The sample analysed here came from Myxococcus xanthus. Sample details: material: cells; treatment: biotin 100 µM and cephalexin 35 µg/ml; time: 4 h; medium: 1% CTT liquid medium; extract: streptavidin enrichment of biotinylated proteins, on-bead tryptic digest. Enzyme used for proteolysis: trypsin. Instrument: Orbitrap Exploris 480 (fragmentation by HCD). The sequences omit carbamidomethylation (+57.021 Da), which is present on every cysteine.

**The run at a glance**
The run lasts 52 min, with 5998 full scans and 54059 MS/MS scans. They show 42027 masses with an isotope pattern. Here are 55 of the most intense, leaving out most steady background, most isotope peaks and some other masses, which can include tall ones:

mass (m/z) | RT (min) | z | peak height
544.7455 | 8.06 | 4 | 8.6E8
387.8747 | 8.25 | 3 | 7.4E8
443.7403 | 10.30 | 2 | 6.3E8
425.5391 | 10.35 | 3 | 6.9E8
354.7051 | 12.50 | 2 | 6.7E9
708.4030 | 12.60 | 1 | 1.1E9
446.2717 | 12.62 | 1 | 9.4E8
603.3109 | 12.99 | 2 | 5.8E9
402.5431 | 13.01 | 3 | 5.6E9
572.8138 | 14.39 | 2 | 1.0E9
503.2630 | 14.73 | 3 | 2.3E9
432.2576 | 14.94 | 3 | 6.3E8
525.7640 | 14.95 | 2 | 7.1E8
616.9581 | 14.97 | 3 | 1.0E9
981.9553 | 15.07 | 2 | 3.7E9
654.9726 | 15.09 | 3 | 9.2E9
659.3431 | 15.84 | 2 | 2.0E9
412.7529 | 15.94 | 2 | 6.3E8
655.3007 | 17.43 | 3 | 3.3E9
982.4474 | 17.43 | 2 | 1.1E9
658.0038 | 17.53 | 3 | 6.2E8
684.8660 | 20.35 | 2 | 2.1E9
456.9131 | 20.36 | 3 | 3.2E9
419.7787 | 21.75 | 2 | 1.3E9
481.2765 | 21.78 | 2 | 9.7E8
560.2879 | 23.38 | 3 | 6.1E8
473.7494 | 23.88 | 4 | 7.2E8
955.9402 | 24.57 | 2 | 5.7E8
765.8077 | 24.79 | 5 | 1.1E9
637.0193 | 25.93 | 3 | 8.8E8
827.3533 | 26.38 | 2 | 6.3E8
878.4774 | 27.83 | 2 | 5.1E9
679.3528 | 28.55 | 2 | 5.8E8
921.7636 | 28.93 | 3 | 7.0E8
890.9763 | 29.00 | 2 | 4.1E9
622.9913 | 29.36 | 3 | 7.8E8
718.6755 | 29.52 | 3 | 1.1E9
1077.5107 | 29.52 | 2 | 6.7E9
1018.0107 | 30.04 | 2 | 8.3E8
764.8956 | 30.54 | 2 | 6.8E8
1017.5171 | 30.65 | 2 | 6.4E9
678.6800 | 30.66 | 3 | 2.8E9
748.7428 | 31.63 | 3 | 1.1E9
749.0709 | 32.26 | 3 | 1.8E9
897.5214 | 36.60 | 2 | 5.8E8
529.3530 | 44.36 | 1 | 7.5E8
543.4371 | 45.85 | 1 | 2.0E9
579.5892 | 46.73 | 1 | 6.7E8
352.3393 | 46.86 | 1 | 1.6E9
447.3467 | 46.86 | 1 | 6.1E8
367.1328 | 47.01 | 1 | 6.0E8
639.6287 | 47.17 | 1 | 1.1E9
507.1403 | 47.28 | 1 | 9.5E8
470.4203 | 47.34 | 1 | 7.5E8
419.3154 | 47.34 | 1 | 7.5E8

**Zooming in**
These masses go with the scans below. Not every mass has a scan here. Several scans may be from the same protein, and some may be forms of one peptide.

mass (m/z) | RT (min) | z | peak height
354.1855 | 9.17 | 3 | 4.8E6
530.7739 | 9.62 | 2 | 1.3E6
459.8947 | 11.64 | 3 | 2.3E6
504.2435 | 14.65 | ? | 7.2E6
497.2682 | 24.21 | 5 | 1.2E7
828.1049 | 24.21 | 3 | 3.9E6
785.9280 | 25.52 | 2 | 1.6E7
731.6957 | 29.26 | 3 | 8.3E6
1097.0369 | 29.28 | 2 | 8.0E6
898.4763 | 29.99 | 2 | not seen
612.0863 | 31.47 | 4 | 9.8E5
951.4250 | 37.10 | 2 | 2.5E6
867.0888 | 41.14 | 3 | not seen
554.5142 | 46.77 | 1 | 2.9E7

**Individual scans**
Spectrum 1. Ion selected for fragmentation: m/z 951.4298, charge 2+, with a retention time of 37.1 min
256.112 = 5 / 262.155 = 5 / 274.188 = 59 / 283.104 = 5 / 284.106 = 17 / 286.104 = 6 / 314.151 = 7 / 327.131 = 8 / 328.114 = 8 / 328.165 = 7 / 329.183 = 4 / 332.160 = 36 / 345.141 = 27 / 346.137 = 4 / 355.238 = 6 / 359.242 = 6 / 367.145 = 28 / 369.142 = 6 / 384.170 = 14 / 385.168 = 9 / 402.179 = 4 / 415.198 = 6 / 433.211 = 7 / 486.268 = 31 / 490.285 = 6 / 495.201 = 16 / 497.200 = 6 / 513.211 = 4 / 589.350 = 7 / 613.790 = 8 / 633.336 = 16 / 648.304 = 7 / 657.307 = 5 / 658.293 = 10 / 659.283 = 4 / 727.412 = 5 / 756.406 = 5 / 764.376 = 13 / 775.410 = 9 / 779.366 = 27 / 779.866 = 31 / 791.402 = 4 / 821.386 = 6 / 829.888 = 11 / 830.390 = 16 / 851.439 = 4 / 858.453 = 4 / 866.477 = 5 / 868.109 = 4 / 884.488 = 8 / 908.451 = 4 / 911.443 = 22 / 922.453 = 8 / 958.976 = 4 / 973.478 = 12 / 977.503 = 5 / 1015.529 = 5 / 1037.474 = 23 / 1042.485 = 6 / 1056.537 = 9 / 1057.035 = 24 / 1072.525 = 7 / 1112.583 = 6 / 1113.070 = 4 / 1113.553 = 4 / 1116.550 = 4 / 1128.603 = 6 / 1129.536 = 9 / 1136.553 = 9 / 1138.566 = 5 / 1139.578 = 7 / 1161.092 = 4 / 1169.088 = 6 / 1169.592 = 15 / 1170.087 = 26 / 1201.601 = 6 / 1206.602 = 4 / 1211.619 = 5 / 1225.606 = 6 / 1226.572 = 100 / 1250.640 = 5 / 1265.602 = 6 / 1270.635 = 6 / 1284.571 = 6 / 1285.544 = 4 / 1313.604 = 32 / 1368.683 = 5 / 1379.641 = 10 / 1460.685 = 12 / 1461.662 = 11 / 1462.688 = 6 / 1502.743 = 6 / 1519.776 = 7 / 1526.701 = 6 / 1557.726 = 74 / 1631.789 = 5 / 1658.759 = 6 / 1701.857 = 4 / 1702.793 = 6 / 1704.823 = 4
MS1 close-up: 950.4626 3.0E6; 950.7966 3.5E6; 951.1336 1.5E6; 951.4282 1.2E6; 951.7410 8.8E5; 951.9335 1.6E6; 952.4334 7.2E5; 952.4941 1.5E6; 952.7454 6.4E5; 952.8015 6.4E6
Labelled peaks:
y2 274.188
y4 486.268
y5 633.336
y6 764.376
y7 911.443
y8 1042.485
y10 1226.572
y10^2 613.790
y11 1313.604
y11^2 657.307
y12 1460.685
y13 1557.726
y13^2 779.366
y14 1658.759
y14^2 829.888
b3 345.141
y11-H2O^2 648.304
b3-H2O 327.131
b3-NH3 328.114
internal PFS-H2O 314.151
internal PFS 332.160
internal TPFS 433.211
y13^2 M+1 779.866
y14^2 M+1 830.390
Call: NETPFSPSMFMFPDVR [0.99]
From: DUF2169 domain-containing protein (MXAN_2096, Q1DAJ9)

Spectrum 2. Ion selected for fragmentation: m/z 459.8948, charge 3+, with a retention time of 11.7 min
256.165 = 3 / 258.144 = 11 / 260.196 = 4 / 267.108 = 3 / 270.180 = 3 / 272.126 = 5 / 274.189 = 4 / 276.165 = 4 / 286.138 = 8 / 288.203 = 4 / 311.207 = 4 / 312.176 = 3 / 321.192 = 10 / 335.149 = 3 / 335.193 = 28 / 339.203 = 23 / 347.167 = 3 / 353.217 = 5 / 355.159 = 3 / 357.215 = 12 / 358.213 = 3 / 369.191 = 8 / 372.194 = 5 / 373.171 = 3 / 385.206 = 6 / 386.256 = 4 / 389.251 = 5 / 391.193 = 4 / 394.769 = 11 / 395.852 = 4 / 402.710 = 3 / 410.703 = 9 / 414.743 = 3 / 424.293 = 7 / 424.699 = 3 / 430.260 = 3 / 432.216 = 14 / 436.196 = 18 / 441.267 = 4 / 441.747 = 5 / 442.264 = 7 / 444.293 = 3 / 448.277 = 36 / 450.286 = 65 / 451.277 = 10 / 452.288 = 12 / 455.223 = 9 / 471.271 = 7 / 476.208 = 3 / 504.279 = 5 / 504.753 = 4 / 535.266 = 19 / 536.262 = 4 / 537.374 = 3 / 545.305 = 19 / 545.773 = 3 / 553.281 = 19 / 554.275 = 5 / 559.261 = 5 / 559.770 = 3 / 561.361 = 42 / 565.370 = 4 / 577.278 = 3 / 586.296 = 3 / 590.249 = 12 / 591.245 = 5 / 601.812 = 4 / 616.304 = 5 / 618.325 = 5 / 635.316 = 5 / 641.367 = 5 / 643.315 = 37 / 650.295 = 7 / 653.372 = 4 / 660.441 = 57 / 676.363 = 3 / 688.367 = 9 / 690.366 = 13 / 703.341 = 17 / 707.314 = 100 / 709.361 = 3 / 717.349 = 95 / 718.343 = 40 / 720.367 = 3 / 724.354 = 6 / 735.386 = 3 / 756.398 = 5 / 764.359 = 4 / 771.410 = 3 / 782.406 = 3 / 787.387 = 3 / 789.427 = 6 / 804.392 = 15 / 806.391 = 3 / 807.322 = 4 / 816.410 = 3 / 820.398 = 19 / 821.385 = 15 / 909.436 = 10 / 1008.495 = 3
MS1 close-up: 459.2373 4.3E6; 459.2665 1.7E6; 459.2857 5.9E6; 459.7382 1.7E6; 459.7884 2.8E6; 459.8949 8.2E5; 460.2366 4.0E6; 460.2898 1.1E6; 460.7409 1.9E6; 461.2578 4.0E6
Labelled peaks:
y6 724.354
y8 909.436
y8^2 455.223
y9 1008.495
y9^2 504.753
y10^2 553.281
y10^3 369.191
Call: ASNPVGQGFCGKR [0.90]
From: DUF2169 domain-containing protein (MXAN_2096, Q1DAJ9)
Looks chimeric with: VGEMISER (2+), giving b3 286.138, y3 391.193, y4 504.279, y5 635.316, y6 764.359, y7 821.385

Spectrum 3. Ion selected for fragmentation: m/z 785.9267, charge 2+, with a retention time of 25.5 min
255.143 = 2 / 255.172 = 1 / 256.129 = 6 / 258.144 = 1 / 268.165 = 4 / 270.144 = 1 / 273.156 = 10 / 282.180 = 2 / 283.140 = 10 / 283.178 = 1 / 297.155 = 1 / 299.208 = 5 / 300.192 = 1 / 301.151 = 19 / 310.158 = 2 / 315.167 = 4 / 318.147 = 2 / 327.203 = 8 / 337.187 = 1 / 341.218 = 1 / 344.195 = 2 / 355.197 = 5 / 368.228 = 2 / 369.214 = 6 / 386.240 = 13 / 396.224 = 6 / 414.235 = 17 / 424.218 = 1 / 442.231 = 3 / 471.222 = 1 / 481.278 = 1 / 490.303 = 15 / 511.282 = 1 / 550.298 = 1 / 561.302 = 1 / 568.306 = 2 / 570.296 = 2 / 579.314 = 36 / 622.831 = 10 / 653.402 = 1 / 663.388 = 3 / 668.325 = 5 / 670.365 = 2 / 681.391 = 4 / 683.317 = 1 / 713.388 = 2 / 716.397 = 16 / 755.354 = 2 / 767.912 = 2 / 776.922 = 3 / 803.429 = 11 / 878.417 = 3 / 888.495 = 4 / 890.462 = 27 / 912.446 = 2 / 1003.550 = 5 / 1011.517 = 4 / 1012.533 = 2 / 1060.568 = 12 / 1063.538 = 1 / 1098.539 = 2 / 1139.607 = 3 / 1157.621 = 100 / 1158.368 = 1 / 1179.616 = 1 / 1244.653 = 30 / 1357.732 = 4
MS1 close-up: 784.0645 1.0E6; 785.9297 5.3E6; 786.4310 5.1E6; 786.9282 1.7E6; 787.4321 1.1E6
Labelled peaks:
y4 490.303
y6 716.397
y7 803.429
y8 890.462
y9 1003.550
y10 1060.568
y11 1157.621
y11^2 579.314
y12 1244.653
y12^2 622.831
y13 1357.732
b4 327.203
b5 414.235
b7 568.306
b8 681.391
y11-H2O 1139.607
y13-H2O^2 670.365
b5-H2O 396.224
b7-H2O 550.298
b8-H2O 663.388
b12-H2O 1063.538
a4 299.208
a5 386.240
a8 653.402
p-H2O^2 776.922
internal GIS 258.144
internal PGI 268.165
internal VLS-H2O 282.180
internal VLS 300.192
internal PFV 344.195
internal LSPG 355.197
internal PGISS 442.231
internal PEPF 471.222
internal PEPFV 570.296
Call: GGVLSPGISSPEPFVK [0.99]
From: DUF2169 domain-containing protein (MXAN_2096, Q1DAJ9)

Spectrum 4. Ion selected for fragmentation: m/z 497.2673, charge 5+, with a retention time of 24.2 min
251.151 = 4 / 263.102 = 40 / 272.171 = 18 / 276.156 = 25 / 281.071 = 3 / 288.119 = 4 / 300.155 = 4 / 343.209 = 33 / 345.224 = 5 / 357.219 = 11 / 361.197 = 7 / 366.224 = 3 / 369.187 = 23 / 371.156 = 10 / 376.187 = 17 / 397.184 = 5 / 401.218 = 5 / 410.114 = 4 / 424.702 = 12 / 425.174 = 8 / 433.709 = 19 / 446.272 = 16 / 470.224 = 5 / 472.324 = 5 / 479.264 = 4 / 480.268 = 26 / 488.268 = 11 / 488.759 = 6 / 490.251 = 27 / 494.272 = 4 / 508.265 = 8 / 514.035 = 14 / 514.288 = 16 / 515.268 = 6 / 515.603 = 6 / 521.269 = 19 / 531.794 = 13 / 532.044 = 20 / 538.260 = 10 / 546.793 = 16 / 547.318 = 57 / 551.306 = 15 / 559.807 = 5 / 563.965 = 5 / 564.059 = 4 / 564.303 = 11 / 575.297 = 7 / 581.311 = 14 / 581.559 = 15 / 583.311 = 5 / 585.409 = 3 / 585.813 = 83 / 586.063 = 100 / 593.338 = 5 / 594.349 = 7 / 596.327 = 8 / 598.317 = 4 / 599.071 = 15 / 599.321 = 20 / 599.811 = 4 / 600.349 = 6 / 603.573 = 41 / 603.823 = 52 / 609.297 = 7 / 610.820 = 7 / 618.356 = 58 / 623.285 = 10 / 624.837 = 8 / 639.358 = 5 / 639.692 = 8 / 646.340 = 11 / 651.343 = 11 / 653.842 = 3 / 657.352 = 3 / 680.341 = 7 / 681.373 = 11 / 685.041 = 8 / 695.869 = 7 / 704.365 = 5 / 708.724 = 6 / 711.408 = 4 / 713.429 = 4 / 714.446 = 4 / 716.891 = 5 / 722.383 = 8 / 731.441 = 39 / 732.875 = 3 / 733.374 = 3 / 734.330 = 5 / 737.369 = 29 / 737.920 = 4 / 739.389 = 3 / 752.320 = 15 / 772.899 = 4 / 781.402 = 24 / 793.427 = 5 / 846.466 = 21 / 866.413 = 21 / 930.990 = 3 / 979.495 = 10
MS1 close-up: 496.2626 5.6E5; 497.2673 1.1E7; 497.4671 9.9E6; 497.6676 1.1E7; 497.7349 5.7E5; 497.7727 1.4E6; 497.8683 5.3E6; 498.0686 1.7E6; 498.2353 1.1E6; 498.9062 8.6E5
Labelled peaks:
y2 272.171
y3 343.209
y4 480.268
y5 551.306
y5^2 276.156
y7 737.369
y7^2 369.187
y8 866.413
y8^2 433.709
y9 979.495
y9^2 490.251
y10^2 546.793
y11^2 596.327
y12^2 653.842
y13^2 704.365
y14^2 732.875
y15^2 781.402
y15^3 521.269
y16^3 563.965
y18^3 639.358
y19^3 685.041
y20^3 708.724
b7 680.341
b8 793.427
b13^2 646.340
b14^2 695.869
y8-H2O^2 424.702
internal ASE 288.119
internal LEG 300.155
internal PGTD 371.156
internal PGTDV 470.224
internal PGTDVL 583.311
y16^3 M+1 564.303
y18^3 M+1 639.692
y14^2 M+1 733.374
Call: AASEAHLLKPGTDVLLEGEAHAPR [0.99]
From: DUF2169 domain-containing protein (MXAN_2096, Q1DAJ9)
Looks chimeric with: FDLATTLGR (2+), giving b2 263.102, y3 345.224, b3 376.187, y4 446.272, y5 547.318, y6 618.356, y7 731.441, y8 846.466

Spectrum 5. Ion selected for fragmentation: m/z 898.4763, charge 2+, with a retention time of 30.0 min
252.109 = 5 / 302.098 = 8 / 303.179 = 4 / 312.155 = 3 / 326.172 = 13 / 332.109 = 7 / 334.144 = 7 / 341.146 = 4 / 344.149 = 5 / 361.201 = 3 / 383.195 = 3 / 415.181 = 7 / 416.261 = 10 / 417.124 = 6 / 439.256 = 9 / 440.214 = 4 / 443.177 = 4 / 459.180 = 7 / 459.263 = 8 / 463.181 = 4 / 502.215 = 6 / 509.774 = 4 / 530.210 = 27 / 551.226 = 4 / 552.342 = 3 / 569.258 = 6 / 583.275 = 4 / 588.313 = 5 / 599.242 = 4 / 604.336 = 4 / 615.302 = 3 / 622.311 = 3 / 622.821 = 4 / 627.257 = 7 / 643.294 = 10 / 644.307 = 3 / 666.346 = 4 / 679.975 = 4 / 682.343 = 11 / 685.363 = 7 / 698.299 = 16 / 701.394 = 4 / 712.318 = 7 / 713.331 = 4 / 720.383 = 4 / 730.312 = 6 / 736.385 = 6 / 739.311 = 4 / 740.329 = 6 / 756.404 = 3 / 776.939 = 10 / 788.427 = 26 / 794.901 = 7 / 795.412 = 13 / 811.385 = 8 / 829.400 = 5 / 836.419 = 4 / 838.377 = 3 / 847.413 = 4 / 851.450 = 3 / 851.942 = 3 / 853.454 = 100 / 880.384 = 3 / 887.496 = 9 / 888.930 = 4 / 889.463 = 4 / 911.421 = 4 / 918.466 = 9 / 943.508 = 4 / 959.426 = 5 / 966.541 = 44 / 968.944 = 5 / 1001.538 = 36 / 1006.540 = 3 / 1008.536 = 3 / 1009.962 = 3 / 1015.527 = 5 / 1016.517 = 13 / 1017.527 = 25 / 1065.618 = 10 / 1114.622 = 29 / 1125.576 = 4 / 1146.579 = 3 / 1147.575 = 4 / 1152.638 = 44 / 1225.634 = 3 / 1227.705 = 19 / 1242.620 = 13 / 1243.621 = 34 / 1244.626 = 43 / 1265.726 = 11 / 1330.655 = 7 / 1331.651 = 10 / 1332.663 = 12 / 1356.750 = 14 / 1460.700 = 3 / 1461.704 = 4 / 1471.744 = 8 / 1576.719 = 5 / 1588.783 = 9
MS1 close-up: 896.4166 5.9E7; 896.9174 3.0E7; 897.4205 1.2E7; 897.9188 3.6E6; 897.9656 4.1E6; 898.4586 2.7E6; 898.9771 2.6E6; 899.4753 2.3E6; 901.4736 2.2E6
Labelled peaks:
y2 303.179
y4 459.263
y5 588.313
y6 701.394
y7 788.427
y8 887.496
y9 1001.538
y10 1114.622
y11 1227.705
y12 1356.750
y14^2 776.939
b4 341.146
b5 440.214
b6 569.258
b7 682.343
b10 1008.536
internal EPV 326.172
internal GEPV 383.195
internal PVEL 439.256
internal PVELI 552.342
Call: GGEPVELINVSLEGVQR [0.90]
From: DUF2169 domain-containing protein (MXAN_2096, Q1DAJ9)
Looks chimeric with: DIDDAISVLPAGPDGALR (2+), giving y4 416.261, b5 530.210, b6 643.294, y7 685.363, y8 756.404, b8 829.400, y9 853.454, y10 966.541, y12 1152.638, y13 1265.726

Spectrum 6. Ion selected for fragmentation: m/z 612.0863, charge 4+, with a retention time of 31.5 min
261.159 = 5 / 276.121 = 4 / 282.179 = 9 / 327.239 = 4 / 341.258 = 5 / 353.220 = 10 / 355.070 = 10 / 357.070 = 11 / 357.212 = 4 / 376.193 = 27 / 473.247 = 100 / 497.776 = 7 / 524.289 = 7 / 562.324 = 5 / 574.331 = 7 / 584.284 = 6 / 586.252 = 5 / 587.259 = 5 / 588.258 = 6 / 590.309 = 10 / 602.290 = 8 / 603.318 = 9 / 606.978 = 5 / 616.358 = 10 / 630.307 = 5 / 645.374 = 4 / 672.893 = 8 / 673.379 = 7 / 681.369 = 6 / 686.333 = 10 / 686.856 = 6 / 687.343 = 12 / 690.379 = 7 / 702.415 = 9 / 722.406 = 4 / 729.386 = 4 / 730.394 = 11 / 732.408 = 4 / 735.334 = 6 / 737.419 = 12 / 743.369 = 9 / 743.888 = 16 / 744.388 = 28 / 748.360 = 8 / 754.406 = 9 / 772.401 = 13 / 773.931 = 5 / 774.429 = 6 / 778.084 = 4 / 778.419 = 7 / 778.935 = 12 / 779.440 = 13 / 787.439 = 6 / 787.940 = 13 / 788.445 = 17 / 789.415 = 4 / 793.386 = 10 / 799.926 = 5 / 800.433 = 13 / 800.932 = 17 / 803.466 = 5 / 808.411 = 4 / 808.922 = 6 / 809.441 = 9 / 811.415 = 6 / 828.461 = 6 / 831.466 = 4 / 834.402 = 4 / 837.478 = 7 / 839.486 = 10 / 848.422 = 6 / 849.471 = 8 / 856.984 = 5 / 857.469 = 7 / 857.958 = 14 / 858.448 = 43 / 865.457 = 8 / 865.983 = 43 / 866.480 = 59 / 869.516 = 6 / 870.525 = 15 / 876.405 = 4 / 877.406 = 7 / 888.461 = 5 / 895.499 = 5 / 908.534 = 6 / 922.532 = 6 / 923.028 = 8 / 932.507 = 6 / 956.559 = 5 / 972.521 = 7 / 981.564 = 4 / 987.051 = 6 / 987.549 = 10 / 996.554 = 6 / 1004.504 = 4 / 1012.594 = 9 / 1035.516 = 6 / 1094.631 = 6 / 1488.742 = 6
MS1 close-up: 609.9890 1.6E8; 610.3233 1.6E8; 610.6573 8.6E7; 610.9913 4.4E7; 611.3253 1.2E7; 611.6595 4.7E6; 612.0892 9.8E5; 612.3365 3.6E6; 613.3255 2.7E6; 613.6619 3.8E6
Labelled peaks:
y4 376.193
y5 473.247
y6 602.290
y8 772.401
y10 972.521
y21^3 754.406
y22^3 778.084
b7 787.439
b9 981.564
b10 1094.631
b11^2 616.358
b12^2 672.893
b13^2 737.419
b14^2 787.940
b15^2 837.478
b16^2 865.983
b17^2 922.532
b18^2 987.051
y6-H2O 584.284
b8-H2O 866.480
b14-H2O^2 778.935
b15-H2O^2 828.461
b16-H2O^2 856.984
b16-NH3^2 857.469
y22^3 M+1 778.419
b14-H2O^2 M+1 779.440
b14^2 M+1 788.445
b17^2 M+1 923.028
b18^2 M+1 987.549
Call: IAGLFERPPLHLETVGLEPGSGR [0.99]
From: DUF2169 domain-containing protein (MXAN_2096, Q1DAJ9)

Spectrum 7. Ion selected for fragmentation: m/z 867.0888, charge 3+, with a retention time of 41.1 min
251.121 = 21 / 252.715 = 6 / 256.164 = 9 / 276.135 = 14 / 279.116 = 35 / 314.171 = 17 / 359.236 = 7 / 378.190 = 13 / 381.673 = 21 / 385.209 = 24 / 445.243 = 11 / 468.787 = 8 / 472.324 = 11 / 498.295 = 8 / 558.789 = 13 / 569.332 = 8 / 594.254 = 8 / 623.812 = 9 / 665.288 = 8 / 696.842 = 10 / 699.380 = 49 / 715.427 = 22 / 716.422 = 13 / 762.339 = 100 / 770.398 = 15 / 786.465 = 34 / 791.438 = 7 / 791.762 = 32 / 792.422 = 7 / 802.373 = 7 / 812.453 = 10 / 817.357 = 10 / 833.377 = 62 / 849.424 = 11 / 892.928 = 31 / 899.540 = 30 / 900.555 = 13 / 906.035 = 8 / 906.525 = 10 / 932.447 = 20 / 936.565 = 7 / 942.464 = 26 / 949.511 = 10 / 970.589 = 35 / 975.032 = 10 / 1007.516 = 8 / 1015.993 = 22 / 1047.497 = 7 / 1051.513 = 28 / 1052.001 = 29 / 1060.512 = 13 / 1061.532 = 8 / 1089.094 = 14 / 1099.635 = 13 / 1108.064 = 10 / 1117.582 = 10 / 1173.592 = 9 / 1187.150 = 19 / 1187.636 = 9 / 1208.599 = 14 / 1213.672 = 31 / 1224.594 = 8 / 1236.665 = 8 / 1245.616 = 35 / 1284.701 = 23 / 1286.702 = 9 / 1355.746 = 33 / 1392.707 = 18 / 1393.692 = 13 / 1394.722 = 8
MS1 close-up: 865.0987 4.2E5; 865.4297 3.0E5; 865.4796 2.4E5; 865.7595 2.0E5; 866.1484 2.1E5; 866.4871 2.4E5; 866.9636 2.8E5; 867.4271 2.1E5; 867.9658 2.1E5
Labelled peaks:
y5 594.254
y6 665.288
y7 762.339
y7^2 381.673
y8 833.377
y9 932.447
y10 1060.512
b4 445.243
b11 1245.616
Call: APYLPLDFQAEFFQVAPAGMCAR [0.90]
From: DUF2169 domain-containing protein (MXAN_2096, Q1DAJ9)
Looks chimeric with: FMVAANEAIAGWLLAR (2+), giving b2 279.116, y4 472.324, y6 715.427, y7 786.465, y9 970.589, y11 1213.672, y12 1284.701, y13 1355.746

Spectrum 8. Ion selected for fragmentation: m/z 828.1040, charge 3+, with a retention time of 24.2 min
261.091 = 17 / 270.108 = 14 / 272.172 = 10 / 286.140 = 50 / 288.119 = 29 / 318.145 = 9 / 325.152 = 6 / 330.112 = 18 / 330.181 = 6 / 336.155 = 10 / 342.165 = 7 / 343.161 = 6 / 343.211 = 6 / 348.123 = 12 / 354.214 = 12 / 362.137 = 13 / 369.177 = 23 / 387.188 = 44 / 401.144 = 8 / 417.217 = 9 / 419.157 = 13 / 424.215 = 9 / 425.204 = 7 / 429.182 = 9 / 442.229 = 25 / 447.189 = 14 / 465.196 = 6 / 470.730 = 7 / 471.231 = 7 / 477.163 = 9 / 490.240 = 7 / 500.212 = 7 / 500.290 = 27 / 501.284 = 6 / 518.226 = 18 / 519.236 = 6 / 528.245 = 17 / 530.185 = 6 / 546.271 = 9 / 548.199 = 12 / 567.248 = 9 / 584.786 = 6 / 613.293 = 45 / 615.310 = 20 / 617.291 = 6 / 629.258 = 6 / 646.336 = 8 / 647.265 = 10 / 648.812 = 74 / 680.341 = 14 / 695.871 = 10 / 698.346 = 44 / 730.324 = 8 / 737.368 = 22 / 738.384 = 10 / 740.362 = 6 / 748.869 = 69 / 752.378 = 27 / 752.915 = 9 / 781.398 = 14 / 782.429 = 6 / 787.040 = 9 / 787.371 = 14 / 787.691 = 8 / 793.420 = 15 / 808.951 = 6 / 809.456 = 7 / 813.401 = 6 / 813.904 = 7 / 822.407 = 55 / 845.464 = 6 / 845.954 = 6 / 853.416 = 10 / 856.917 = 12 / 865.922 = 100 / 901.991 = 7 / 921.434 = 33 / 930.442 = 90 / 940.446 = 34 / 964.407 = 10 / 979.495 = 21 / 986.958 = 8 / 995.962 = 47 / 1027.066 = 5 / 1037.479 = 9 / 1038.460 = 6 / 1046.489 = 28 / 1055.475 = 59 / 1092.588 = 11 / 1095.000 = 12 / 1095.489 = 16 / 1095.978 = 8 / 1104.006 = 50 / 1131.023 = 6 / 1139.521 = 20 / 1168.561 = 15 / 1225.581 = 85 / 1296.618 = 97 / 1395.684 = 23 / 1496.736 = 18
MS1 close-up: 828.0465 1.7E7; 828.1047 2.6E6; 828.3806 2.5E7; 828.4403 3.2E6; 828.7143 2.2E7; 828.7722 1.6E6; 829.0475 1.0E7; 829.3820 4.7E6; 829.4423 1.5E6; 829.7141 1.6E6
The same neutral mass as scan 4, at another charge and at about the same time. The peaks in common include scan 4's b8, b13^2, b14^2, y2, y3, y7, y9 and y15^2.
Labelled peaks:
y2 272.172
y3 343.211
y7 737.368
y9 979.495
y10 1092.588
y15^2 781.398
y16^2 845.464
y19^2 1027.066
b6 567.248
b7 680.341
b8 793.420
b13^2 646.336
b14^2 695.871
b16^2 808.951
b18^2 901.991
y8-NH3^2 425.204
b10-NH3^2 501.284
b16^2 M+1 809.456
Call: AASEAHLLKPGTDVLLEGEAHAPR [0.90]
From: DUF2169 domain-containing protein (MXAN_2096, Q1DAJ9)

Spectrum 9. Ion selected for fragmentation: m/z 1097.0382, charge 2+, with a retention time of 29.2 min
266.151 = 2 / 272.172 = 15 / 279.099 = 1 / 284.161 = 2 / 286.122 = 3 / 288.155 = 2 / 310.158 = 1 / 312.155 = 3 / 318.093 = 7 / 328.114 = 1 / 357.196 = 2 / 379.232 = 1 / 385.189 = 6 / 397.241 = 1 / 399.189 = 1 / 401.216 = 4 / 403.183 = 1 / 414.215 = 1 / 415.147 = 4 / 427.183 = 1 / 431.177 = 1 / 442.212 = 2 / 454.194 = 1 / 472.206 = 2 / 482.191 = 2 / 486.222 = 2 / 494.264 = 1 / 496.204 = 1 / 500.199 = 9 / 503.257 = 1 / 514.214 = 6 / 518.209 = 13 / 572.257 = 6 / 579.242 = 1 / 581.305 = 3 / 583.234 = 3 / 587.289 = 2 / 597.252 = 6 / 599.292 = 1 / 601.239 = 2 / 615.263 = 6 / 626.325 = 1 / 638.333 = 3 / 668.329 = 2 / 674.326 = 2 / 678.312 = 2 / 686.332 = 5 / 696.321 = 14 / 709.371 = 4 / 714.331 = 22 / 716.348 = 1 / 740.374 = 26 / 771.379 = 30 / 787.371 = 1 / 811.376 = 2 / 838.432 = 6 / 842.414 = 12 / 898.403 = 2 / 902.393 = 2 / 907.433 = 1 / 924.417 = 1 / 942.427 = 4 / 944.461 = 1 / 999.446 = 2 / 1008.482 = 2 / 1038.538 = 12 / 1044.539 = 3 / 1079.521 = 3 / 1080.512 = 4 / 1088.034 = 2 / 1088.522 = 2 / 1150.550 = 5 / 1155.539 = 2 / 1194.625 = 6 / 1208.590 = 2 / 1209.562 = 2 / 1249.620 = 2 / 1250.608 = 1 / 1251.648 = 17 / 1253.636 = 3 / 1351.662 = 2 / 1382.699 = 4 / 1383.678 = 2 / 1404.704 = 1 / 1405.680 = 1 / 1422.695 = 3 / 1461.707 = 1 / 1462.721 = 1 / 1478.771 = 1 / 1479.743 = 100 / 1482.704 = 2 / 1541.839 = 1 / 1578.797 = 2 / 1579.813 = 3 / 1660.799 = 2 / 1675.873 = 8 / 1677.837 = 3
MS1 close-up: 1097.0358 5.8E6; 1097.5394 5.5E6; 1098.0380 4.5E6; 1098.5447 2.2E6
Labelled peaks:
y2 272.172
y3 401.216
y4 587.289
y5 674.326
y6 771.379
y7 842.414
y9 1038.538
y11 1194.625
y12 1251.648
y12^2 626.325
y13 1382.699
y14 1479.743
y14^2 740.374
y15 1578.797
y16 1675.873
y16^2 838.432
b3 288.155
b4 403.183
b5 518.209
b6 615.263
b7 714.331
b8 811.376
b9 942.427
b10 999.446
b12 1155.539
b14 1351.662
b15 1422.695
y14-NH3 1462.721
y18-H2O^2 944.461
b5-H2O 500.199
b6-H2O 597.252
b7-H2O 696.321
b9-H2O 924.417
b11-H2O 1080.512
a7 686.332
p-H2O^2 1088.034
p-NH3^2 1088.522
internal PMG 286.122
internal DPV 312.155
internal SDD 318.093
internal DDP 328.114
internal VPMG 385.189
internal SDDP 415.147
internal DDPV 427.183
internal ISDD 431.177
internal PMGVG 442.212
internal PVAPSW 638.333
y15 M+1 1579.813
Call: SISDDPVPMGVGPVAPSWEPR [0.99]
From: DUF2169 domain-containing protein (MXAN_2096, Q1DAJ9)

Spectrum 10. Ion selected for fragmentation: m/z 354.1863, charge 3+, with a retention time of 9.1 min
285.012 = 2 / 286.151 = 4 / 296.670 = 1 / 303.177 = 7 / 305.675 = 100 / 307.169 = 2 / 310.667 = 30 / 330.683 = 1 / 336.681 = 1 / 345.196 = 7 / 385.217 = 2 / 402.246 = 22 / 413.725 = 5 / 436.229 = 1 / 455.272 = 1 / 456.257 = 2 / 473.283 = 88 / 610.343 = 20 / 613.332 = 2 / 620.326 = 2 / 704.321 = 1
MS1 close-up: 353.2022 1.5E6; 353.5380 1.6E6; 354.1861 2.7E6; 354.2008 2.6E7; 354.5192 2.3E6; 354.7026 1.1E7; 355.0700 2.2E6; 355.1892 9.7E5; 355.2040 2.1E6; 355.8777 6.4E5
Labelled peaks:
y5 613.332
y5^2 307.169
y7^2 385.217
y8^2 413.725
Call: AYGGVHEVTK [0.90]
From: DUF2169 domain-containing protein (MXAN_2096, Q1DAJ9)

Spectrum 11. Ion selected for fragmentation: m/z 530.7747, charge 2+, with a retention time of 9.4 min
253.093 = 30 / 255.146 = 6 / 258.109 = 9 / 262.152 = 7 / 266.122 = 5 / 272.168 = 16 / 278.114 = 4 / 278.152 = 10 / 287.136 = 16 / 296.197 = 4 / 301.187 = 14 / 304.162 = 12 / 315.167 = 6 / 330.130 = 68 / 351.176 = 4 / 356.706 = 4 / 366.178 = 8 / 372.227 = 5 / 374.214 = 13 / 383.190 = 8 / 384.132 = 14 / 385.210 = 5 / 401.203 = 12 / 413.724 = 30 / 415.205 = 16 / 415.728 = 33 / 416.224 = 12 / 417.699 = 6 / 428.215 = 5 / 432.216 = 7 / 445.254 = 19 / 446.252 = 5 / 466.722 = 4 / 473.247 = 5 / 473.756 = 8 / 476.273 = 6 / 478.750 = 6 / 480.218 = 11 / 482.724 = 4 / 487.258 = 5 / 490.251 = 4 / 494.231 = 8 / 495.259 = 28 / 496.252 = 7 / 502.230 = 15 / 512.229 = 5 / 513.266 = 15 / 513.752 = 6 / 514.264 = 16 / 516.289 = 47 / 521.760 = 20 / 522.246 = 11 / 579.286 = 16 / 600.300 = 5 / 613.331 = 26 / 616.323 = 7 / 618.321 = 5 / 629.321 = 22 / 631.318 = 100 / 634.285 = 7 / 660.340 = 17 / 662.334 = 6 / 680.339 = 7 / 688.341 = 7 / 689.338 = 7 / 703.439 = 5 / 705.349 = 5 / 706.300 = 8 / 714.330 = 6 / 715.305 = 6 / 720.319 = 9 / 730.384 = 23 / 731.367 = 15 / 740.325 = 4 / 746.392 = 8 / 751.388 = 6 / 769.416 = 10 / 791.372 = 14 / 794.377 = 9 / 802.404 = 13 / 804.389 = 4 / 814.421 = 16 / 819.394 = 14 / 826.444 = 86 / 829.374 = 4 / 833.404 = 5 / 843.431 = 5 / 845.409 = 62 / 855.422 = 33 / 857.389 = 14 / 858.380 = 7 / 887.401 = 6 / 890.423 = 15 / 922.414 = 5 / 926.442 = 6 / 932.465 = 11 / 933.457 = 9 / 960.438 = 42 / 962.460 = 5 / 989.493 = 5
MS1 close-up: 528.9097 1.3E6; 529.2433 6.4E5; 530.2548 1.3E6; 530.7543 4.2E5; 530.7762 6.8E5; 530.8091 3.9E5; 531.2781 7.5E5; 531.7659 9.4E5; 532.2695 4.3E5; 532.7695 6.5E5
Same neutral mass as scan 10, at another charge and at about the same time. The peaks in common include that scan's y5, y7^2 and y8^2.
Labelled peaks:
y4 476.273
y5 613.331
y6^2 356.706
y7 769.416
y7^2 385.210
y8 826.444
y8^2 413.724
y9 989.493
y9^2 495.259
b7 714.330
p-H2O^2 521.760
Call: AYGGVHEVTK [0.99]
From: DUF2169 domain-containing protein (MXAN_2096, Q1DAJ9)
Looks chimeric with: VDDVDAAAQR (2+), giving b3 330.130, y3 374.214, y4 445.254, y5 516.289, y6 631.318, y7 730.384, y8 845.409, y9 960.438

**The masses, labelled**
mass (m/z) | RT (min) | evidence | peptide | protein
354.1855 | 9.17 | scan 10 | AYGGVHEVTK | DUF2169 domain-containing protein (Q1DAJ9)
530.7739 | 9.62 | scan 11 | AYGGVHEVTK | DUF2169 domain-containing protein (Q1DAJ9)
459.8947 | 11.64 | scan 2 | ASNPVGQGFCGKR | DUF2169 domain-containing protein (Q1DAJ9)
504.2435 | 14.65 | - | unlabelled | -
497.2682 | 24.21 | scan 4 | AASEAHLLKPGTDVLLEGEAHAPR | DUF2169 domain-containing protein (Q1DAJ9)
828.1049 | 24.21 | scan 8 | AASEAHLLKPGTDVLLEGEAHAPR | DUF2169 domain-containing protein (Q1DAJ9)
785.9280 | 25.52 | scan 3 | GGVLSPGISSPEPFVK | DUF2169 domain-containing protein (Q1DAJ9)
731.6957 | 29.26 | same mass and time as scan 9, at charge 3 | SISDDPVPMGVGPVAPSWEPR | DUF2169 domain-containing protein (Q1DAJ9)
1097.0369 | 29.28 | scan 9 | SISDDPVPMGVGPVAPSWEPR | DUF2169 domain-containing protein (Q1DAJ9)
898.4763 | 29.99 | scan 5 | GGEPVELINVSLEGVQR | DUF2169 domain-containing protein (Q1DAJ9)
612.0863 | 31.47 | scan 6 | IAGLFERPPLHLETVGLEPGSGR | DUF2169 domain-containing protein (Q1DAJ9)
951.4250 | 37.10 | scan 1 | NETPFSPSMFMFPDVR | DUF2169 domain-containing protein (Q1DAJ9)
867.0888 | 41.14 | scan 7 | APYLPLDFQAEFFQVAPAGMCAR | DUF2169 domain-containing protein (Q1DAJ9)
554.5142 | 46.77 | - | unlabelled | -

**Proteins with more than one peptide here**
- Scans 1, 2, 3, 4, 5, 6, 7, 8, 9, 10 and 11: 9 peptides of DUF2169 domain-containing protein (MXAN_2096, Q1DAJ9). These scans cover residues 6-21, 67-90, 120-135, 143-152, 159-171, 193-213, 229-251, 256-272 and 286-308 of its 341 residues.